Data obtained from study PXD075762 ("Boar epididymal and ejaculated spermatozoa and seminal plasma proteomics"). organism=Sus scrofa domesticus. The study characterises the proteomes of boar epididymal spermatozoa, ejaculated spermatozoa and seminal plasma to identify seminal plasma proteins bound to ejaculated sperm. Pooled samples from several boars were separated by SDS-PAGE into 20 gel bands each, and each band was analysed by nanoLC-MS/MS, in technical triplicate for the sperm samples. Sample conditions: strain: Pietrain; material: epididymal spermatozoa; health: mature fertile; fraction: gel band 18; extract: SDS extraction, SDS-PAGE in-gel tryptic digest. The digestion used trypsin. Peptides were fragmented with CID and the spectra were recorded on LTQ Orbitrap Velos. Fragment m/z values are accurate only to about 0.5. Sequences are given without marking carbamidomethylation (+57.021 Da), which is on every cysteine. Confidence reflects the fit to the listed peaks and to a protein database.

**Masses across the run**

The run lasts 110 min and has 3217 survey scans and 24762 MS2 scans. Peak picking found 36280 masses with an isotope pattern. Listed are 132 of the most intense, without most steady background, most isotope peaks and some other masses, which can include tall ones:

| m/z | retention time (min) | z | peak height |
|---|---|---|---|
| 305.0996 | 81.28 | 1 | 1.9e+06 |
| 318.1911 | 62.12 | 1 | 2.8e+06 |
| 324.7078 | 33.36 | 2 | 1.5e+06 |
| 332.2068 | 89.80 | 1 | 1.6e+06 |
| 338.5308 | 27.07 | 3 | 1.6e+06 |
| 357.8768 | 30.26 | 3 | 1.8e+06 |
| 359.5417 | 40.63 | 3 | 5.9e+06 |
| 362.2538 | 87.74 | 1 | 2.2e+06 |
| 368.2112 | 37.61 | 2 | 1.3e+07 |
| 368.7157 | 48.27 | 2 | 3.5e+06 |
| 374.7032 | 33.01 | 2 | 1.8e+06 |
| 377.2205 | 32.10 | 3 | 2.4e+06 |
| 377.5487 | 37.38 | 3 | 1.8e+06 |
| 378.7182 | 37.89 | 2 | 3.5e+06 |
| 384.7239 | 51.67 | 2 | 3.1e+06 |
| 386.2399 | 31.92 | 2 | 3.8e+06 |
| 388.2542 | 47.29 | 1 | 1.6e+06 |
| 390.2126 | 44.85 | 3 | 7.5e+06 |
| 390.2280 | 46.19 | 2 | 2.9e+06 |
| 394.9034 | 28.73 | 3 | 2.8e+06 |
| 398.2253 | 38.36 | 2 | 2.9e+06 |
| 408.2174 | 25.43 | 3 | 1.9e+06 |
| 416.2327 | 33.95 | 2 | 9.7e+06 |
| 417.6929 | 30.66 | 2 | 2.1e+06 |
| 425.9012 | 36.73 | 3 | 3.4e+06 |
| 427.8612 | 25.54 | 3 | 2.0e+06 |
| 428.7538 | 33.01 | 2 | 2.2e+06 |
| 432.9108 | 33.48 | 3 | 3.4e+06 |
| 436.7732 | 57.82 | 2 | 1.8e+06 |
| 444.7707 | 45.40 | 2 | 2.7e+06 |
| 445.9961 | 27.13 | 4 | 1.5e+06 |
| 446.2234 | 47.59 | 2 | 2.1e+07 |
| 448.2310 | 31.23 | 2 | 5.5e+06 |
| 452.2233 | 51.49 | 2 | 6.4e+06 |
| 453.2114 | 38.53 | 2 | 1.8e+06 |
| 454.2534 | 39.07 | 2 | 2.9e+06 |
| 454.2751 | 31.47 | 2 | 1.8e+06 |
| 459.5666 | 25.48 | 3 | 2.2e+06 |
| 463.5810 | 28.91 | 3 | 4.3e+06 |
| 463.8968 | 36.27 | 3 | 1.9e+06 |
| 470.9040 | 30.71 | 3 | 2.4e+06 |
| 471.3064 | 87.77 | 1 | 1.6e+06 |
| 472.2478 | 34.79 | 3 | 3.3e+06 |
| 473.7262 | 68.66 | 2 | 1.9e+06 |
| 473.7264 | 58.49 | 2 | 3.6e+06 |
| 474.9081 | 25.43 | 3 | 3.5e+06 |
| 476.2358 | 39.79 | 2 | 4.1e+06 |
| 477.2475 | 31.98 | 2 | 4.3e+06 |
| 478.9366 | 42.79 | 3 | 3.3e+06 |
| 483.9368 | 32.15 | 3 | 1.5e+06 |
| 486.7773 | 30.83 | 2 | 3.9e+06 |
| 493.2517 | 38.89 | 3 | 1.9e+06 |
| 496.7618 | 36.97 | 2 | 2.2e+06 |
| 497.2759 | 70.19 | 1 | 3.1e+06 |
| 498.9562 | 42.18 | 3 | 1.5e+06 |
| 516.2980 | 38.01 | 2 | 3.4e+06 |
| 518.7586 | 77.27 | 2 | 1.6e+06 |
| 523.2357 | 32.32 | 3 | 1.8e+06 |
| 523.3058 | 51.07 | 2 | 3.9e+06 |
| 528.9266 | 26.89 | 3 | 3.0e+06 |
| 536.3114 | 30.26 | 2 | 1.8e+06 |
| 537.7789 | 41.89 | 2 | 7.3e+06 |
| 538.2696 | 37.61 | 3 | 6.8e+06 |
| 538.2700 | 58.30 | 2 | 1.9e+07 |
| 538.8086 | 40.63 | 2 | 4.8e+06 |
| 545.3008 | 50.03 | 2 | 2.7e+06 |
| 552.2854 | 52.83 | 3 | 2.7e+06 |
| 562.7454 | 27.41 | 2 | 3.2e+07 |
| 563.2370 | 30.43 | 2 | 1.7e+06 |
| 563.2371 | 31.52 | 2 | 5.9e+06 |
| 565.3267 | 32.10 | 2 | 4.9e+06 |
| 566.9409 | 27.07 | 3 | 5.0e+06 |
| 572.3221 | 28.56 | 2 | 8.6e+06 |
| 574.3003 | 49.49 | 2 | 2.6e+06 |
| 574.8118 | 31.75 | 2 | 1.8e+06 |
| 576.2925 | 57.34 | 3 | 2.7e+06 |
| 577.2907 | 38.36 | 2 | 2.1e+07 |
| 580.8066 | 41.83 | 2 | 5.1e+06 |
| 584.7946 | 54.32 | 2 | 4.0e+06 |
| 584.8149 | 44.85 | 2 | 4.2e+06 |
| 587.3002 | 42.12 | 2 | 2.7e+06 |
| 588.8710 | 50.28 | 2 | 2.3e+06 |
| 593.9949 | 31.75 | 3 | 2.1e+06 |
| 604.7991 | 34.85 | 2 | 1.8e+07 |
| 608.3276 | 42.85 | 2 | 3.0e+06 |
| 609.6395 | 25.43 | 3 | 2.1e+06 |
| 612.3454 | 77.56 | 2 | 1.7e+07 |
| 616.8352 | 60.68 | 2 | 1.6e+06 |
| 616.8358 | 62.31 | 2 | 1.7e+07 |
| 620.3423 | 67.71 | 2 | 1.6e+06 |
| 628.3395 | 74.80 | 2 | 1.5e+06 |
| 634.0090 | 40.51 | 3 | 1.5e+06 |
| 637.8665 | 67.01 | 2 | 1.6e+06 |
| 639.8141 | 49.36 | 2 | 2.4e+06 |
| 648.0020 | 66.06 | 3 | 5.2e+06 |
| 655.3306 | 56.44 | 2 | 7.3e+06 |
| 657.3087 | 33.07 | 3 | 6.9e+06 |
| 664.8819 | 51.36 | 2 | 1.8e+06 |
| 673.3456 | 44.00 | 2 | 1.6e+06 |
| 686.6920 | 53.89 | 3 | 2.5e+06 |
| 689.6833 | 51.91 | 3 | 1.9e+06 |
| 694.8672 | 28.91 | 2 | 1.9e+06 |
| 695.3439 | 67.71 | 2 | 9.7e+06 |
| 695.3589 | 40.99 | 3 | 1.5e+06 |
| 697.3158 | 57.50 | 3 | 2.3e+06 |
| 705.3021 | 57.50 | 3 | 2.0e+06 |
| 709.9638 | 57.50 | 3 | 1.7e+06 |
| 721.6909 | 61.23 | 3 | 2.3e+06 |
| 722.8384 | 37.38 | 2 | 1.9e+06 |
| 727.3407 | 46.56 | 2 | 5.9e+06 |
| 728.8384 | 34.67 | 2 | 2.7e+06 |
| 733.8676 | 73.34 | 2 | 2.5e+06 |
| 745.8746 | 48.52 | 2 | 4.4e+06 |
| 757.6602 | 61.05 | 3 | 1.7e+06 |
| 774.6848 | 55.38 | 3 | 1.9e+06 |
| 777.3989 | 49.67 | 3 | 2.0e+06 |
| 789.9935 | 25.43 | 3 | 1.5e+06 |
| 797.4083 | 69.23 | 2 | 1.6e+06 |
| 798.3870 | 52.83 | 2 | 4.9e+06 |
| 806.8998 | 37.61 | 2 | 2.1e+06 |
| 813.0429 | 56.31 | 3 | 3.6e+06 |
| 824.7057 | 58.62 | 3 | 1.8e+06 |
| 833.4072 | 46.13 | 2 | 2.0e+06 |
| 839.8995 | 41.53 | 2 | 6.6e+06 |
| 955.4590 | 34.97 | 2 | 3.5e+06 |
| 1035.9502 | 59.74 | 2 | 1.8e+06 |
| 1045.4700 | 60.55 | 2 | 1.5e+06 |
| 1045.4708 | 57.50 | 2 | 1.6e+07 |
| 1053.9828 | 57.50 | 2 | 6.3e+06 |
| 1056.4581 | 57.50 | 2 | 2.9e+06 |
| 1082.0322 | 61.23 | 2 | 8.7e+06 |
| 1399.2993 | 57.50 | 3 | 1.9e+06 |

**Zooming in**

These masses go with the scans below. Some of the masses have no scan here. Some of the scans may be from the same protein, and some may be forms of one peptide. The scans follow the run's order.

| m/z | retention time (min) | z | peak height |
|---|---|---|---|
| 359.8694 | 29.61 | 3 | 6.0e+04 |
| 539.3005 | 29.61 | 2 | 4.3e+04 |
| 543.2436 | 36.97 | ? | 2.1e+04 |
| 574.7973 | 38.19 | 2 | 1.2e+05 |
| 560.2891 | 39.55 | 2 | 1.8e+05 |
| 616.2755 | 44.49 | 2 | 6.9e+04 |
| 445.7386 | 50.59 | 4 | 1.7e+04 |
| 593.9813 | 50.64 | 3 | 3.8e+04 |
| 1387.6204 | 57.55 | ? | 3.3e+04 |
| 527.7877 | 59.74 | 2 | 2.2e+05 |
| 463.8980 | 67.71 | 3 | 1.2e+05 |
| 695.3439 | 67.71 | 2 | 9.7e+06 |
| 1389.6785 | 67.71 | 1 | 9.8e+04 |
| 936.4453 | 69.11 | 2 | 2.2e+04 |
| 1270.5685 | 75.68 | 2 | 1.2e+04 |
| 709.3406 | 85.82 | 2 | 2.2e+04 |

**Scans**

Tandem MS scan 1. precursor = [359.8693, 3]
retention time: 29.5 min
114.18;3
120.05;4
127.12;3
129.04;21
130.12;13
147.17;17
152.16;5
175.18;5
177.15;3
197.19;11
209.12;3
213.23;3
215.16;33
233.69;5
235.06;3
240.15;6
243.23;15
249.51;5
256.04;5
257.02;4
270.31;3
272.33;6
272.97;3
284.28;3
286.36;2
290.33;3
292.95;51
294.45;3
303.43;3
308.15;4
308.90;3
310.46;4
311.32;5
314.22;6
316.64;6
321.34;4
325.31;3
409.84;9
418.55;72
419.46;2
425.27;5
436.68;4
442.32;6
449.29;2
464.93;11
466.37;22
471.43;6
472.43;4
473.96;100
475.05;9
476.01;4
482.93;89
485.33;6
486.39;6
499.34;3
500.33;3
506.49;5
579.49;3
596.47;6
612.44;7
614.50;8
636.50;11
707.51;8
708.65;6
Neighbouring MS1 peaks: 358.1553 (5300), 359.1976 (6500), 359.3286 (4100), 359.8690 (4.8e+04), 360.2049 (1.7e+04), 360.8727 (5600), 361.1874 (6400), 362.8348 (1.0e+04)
Assignments: 147.17 (y1 +K); 466.37 (y4 +DGF); 579.49 (y5 +L); 636.50 (y6 +G); 707.51 (y7 +A); 418.55 (y8(2+) +K); 482.93 (y9(2+) +E); 243.23 (b2 +LE); 442.32 (b4 +KA); 499.34 (b5 +G); 612.44 (b6 +L); 473.96 (y9-H2O(2+)); 215.16 (a2)
Ranked matches:
1. LEKAGLDGFK: very high
Protein: Sperm acrosome associated 5 (SPACA5, D5K891)

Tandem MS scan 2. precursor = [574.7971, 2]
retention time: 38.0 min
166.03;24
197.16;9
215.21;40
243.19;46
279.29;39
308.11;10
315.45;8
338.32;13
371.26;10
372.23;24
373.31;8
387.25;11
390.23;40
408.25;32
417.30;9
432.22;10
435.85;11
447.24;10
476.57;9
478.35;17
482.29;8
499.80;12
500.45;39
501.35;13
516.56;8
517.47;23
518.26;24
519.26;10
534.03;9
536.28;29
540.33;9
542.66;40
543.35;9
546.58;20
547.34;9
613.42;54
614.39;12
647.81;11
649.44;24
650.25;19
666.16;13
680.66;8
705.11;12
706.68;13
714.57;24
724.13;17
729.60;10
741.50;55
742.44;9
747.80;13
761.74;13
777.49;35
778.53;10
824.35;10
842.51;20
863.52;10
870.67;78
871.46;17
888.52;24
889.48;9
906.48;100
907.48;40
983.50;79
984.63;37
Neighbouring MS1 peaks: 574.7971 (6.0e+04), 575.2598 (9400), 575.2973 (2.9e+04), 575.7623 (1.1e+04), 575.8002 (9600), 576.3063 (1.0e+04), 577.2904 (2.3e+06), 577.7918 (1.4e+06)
Assignments: 166.03 (y1 +M[Oxidation]); 279.29 (y2 +L); 408.25 (y3 +E); 536.28 (y4 +Q); 649.44 (y5 +I); 777.49 (y6 +K); 906.48 (y7 +E); 243.19 (b2 +LE); 372.23 (b3 +E); 500.45 (b4 +K); 613.42 (b5 +I); 741.50 (b6 +Q); 983.50 (b8 +EL); 390.23 (y3-H2O); 888.52 (y7-H2O); 482.29 (b4-H2O); 215.21 (a2); 842.51 (a7); 518.26 (y4-H2O or y8(2+)); 373.31 (b3 iso1); 501.35 (b4 iso1); 614.39 (b5 iso1); 742.44 (b6 iso1); 778.53 (y6 iso1); 907.48 (y7 iso1); 984.63 (b8 iso1)
Ranked matches:
1. LEEKIQELM[Oxidation]: very high
Protein: Thioredoxin domain-containing protein 8 (TXNDC8, A0A8D0J108)

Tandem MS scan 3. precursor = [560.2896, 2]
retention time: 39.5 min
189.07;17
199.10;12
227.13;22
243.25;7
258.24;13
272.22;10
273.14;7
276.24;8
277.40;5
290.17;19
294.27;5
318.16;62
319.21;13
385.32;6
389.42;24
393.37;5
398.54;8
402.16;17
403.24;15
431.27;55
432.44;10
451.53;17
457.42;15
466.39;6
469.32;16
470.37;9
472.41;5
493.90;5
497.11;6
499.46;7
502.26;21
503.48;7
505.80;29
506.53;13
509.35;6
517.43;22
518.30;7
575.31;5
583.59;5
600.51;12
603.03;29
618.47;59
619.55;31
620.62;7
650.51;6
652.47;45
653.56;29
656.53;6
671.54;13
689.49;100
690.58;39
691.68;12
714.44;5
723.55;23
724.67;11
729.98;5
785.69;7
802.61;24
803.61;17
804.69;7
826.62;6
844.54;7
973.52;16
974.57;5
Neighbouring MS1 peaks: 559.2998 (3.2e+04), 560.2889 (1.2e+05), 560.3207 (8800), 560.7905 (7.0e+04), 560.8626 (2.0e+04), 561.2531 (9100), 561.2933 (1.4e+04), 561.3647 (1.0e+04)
Assignments: 276.24 (y2 +EK); 389.42 (y3 +L); 517.43 (y4 +K); 618.47 (y5 +T); 689.49 (y6 +A); 802.61 (y7 +L); 466.39 (y8(2+) +E); 189.07 (b1 +[Formyl]-C); 318.16 (b2 +E); 431.27 (b3 +L); 502.26 (b4 +A); 844.54 (b7 +TKL); 973.52 (b8 +E); 258.24 (y2-H2O); 499.46 (y4-H2O); 714.44 (b6-NH3); 826.62 (b7-H2O); 290.17 (a2); 575.31 (a5); 432.44 (b3 iso1); 518.30 (y4 iso1); 619.55 (y5 iso1); 690.58 (y6 iso1); 974.57 (b8 iso1)
Ranked matches:
1. [Formyl]-CELATKLEK: high
Protein: Sperm acrosome associated 5 (SPACA5, D5K891)

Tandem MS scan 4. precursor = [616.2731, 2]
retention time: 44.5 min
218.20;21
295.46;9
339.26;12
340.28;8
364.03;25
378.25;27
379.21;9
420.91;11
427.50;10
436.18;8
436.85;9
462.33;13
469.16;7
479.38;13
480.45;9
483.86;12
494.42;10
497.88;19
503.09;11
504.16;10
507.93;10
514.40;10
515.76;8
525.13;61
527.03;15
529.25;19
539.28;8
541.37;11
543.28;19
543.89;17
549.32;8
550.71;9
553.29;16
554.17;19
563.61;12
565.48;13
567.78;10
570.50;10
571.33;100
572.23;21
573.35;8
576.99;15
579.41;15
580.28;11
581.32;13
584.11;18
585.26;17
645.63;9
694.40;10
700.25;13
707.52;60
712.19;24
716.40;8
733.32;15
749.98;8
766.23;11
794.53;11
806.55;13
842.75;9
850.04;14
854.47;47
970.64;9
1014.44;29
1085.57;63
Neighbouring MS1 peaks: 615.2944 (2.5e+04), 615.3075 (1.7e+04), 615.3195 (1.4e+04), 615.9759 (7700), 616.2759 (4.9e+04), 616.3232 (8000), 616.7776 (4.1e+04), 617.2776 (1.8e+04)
Assignments: 218.20 (y2 +AQ); 378.25 (y3 +C); 525.13 (y4 +M[Oxidation]); 479.38 (b4); 707.52 (b6 +DI); 854.47 (b7 +M[Oxidation]); 1014.44 (b8 +C); 1085.57 (b9 +A); 379.21 (y3 iso1)
Ranked matches:
1. HILDDIM[Oxidation]CAQ: very high
Protein: Sperm acrosome associated 5 (SPACA5, D5K891)

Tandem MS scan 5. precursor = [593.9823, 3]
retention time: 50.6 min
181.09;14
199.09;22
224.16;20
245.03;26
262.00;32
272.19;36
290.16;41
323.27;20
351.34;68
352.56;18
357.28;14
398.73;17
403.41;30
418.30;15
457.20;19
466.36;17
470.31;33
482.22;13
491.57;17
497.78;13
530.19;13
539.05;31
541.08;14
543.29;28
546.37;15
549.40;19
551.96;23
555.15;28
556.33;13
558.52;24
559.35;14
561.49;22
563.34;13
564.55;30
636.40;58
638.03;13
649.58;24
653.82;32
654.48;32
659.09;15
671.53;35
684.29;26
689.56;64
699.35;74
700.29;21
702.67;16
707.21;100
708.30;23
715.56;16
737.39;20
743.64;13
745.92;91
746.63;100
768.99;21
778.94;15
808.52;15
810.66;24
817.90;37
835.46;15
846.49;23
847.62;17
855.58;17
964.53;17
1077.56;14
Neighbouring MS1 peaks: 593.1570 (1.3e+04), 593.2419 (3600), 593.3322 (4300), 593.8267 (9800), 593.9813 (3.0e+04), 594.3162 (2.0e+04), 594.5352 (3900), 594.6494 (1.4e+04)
Against scan 1, the neutral mass is about 702.34 Da heavier. Shared peaks include scan 1's y4, y6, y7 and y8(2+).
Assignments: 351.34 (y3 +GFK); 466.36 (y4 +D); 636.40 (y6 +GL); 707.21 (y7 +A); 835.46 (y8 +K); 418.30 (y8(2+)); 964.53 (y9 +E); 1077.56 (y10 +L); 653.82 (y12(2+) +TK); 689.56 (y13(2+) +A); 745.92 (y14(2+) +L); 810.66 (y15(2+) +E); 290.16 (b2 +CE); 403.41 (b3 +L); 715.56 (b13(2+)); 817.90 (b15(2+) +GF); 272.19 (b2-H2O); 808.52 (b15-H2O(2+)); 262.00 (a2); 708.30 (y7 iso1)
Ranked matches:
1. CELATKLEKAGLDGFK: very high
Protein: Sperm acrosome associated 5 (SPACA5, D5K891)

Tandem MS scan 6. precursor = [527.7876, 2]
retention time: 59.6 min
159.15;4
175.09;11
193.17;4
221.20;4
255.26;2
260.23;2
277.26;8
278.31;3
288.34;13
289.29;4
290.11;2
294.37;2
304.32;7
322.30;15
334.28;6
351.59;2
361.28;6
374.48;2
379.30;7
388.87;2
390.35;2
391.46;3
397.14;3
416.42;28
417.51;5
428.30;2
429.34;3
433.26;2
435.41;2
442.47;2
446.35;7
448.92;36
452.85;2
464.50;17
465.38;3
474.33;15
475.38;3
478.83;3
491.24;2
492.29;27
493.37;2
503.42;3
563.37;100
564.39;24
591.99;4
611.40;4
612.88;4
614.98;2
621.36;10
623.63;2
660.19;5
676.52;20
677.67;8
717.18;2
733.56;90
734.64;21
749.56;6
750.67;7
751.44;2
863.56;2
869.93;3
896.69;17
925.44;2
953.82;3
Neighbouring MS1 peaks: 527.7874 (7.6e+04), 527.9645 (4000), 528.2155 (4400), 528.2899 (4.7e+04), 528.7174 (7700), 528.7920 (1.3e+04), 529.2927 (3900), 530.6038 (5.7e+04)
Assignments: 175.09 (y1 +R); 288.34 (y2 +I); 416.42 (y3 +Q); 563.37 (y4 +F); 676.52 (y5 +L); 733.56 (y6 +G); 896.69 (y7 +Y); 448.92 (y7(2+)); 159.15 (b2 +TG); 322.30 (b3 +Y); 379.30 (b4 +G); 492.29 (b5 +L); 304.32 (b3-H2O); 361.28 (b4-H2O); 474.33 (b5-H2O); 621.36 (b6-H2O); 749.56 (b7-H2O); 863.56 (b8-NH3); 611.40 (a6); 417.51 (y3 iso1); 475.38 (b5-H2O iso1); 493.37 (b5 iso1); 564.39 (y4 iso1); 677.67 (y5 iso1); 734.64 (y6 iso1)
Ranked matches:
1. TGYGLFQIR: very high
Protein: Lysozyme like 4 (LYZL4, A0A8D1GZ77)

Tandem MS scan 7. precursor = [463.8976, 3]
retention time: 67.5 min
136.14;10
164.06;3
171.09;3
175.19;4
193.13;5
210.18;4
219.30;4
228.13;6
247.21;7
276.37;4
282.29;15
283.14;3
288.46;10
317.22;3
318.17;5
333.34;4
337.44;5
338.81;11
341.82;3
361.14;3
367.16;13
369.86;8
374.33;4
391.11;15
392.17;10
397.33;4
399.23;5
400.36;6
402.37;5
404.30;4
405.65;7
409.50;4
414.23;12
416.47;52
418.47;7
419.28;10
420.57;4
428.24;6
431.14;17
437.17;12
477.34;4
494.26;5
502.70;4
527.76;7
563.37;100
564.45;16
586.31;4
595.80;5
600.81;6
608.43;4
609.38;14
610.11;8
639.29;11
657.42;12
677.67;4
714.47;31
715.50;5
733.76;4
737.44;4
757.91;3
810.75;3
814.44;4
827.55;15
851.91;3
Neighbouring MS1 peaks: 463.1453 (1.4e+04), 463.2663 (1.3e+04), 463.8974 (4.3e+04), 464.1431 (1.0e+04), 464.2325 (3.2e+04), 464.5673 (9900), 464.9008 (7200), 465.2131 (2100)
Against scan 6, this peptide measures about 335.11 Da heavier. Recurring here: that scan's y2, y3 and y4. Moved by the same mass: scan 6's b2 to 494.26 (b5 here), b3 to 657.42 (b6 here), b4 to 714.47 (b7 here), b5 to 827.55 (b8 here).
Assignments: 288.46 (y2 +IR); 416.47 (y3 +Q); 563.37 (y4 +F); 282.29 (y4(2+)); 338.81 (y5(2+) +L); 609.38 (y10(2+)); 494.26 (b5); 657.42 (b6 +Y); 714.47 (b7 +G); 827.55 (b8 +L); 414.23 (b8(2+)); 608.43 (b11(2+) +FQI); 419.28 (b4-H2O); 136.14 (Imm-Y); 564.45 (y4 iso1); 715.50 (b7 iso1)
Ranked matches:
1. GDYTGYGLFQIR: very high
Protein: Lysozyme like 4 (LYZL4, A0A8D1GZ77)

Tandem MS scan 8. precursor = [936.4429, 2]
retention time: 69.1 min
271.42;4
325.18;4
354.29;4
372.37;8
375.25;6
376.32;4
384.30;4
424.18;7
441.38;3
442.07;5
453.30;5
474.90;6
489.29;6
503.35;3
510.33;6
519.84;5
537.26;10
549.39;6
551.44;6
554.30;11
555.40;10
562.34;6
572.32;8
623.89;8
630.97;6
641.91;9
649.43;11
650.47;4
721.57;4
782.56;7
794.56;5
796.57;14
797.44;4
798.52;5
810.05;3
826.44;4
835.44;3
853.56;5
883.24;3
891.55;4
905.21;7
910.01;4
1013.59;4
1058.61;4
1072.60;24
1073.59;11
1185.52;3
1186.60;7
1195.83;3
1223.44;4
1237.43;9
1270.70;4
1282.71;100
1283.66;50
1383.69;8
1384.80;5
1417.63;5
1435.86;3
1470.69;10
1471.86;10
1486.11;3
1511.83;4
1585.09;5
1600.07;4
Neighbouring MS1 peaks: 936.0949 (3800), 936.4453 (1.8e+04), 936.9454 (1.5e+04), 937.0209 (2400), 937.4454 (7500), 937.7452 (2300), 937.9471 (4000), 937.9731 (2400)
Assignments: 649.43 (y6); 796.57 (y7 +F); 1072.60 (y9 +FE); 1185.52 (y10 +I); 1282.71 (y11 +P); 641.91 (y11(2+)); 1470.69 (y13 +ST); 1511.83 (b15); 384.30 (b5-H2O); 572.32 (b7-H2O); 782.56 (b9-H2O); 1058.61 (b11-H2O); 562.34 (a7); 1383.69 (y12 or b13); 650.47 (y6 iso1); 797.44 (y7 iso1); 1073.59 (y9 iso1); 1283.66 (y11 iso1); 1471.86 (y13 iso1)
Ranked matches:
1. GSGSLSTPIFEFCGADVK: very high
Protein: Thioredoxin domain-containing protein 8 (TXNDC8, A0A8D0J108)

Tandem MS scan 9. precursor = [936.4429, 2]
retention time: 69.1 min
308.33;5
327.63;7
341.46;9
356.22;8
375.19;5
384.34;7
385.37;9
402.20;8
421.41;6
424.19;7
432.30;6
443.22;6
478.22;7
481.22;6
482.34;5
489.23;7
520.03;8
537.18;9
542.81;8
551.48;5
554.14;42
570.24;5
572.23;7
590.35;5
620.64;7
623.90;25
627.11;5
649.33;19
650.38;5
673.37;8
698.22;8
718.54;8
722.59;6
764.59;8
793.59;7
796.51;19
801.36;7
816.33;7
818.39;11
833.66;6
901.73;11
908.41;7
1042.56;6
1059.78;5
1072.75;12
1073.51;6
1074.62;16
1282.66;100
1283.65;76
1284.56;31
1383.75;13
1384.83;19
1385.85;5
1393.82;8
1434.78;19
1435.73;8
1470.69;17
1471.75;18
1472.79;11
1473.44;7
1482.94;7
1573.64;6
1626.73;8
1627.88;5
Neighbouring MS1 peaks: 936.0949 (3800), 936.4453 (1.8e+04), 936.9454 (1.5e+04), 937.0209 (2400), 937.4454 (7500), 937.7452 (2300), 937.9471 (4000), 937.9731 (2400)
Same precursor as scan 8 and at about the same time. The peaks in common include that scan's y6, y7, y11 and y13.
Assignments: 432.30 (y4); 649.33 (y6 +CG); 796.51 (y7 +F); 537.18 (y9(2+) +FE); 1282.66 (y11 +PI); 1470.69 (y13 +ST); 402.20 (b5); 590.35 (b7 +ST); 1626.73 (b16); 908.41 (y8-NH3); 384.34 (b5-H2O); 572.23 (b7-H2O); 1383.75 (y12 or b13); 650.38 (y6 iso1); 1283.65 (y11 iso1); 1471.75 (y13 iso1); 1627.88 (b16 iso1)
Ranked matches:
1. GSGSLSTPIFEFCGADVK: very high
Protein: Thioredoxin domain-containing protein 8 (TXNDC8, A0A8D0J108)

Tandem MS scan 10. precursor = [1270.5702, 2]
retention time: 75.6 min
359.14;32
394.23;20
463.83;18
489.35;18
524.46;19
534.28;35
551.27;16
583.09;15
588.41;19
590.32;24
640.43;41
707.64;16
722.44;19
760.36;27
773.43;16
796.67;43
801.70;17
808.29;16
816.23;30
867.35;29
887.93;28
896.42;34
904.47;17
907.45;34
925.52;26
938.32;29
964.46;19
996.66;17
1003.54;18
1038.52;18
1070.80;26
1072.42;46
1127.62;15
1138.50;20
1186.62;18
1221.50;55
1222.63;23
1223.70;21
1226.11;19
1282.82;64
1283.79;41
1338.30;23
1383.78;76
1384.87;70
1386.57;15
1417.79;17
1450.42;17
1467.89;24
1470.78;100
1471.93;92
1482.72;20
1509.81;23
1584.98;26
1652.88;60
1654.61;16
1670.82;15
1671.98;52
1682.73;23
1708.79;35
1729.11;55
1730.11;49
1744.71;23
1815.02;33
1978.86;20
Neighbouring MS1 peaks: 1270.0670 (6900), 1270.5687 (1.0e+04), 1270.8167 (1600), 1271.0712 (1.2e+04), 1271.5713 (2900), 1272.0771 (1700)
Assignments: 489.35 (y5); 796.67 (y7 +FC); 925.52 (y8 +E); 1072.42 (y9 +F); 1282.82 (y11 +PI); 1383.78 (y12 +T); 1470.78 (y13 +S); 1670.82 (y15 +SL); 1815.02 (y17 +SG); 1467.89 (b14); 938.32 (b9-H2O); 1138.50 (b11-H2O); 640.43 (a5); 1283.79 (y11 iso1); 1384.87 (y12 iso1); 1471.93 (y13 iso1)
Ranked matches:
1. AICCYGSGSLSTPIFEFCGADVK with an M+1 precursor: high
Protein: Thioredoxin domain-containing protein 8 (TXNDC8, A0A8D0J108)

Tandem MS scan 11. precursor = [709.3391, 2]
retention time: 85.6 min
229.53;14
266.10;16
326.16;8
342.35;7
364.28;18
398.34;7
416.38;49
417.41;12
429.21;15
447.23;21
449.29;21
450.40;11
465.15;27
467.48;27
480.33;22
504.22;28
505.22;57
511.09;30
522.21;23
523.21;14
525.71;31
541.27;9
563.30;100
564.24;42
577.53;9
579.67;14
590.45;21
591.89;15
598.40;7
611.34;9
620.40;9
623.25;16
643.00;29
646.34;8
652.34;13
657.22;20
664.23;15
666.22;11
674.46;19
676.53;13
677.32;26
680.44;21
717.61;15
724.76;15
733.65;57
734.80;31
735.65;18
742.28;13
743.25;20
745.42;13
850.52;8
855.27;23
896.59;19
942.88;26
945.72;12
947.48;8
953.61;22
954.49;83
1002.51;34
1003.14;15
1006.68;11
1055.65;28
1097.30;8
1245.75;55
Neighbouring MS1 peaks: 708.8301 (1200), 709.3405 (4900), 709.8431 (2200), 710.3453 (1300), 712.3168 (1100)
Assignments: -
Ranked matches: no peptide assigned

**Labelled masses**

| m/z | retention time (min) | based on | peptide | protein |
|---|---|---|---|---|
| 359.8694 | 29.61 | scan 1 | LEKAGLDGFK | SPACA5 |
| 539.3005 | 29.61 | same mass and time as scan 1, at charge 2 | LEKAGLDGFK | SPACA5 |
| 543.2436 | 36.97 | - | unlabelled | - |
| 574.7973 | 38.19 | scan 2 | LEEKIQELM[Oxidation] | TXNDC8 |
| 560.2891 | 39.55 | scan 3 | [Formyl]-CELATKLEK | SPACA5 |
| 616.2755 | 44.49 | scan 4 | HILDDIM[Oxidation]CAQ | SPACA5 |
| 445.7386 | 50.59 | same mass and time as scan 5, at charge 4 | CELATKLEKAGLDGFK | SPACA5 |
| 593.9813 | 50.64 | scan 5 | CELATKLEKAGLDGFK | SPACA5 |
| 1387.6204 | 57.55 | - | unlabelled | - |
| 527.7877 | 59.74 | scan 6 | TGYGLFQIR | LYZL4 |
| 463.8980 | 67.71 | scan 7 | GDYTGYGLFQIR | LYZL4 |
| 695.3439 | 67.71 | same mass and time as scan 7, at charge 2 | GDYTGYGLFQIR | LYZL4 |
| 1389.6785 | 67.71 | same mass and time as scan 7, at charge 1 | GDYTGYGLFQIR | LYZL4 |
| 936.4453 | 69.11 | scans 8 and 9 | GSGSLSTPIFEFCGADVK | TXNDC8 |
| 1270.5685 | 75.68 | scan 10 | AICCYGSGSLSTPIFEFCGADVK with an M+1 precursor | TXNDC8 |
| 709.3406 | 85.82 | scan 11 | unlabelled | - |

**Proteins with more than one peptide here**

- Scans 1, 3, 4 and 5: 4 peptides of Sperm acrosome associated 5 (SPACA5, D5K891). These scans cover residues 27-42 and 107-116 of its 160 residues.
- Scans 2, 8, 9 and 10: 3 peptides of Thioredoxin domain-containing protein 8 (TXNDC8, A0A8D0J108). These scans cover residues 95-117 and 119-127 of its 127 residues.
- Scans 6 and 7: 2 peptides of Lysozyme like 4 (LYZL4, A0A8D1GZ77). These scans cover residues 68-79 of its 145 residues.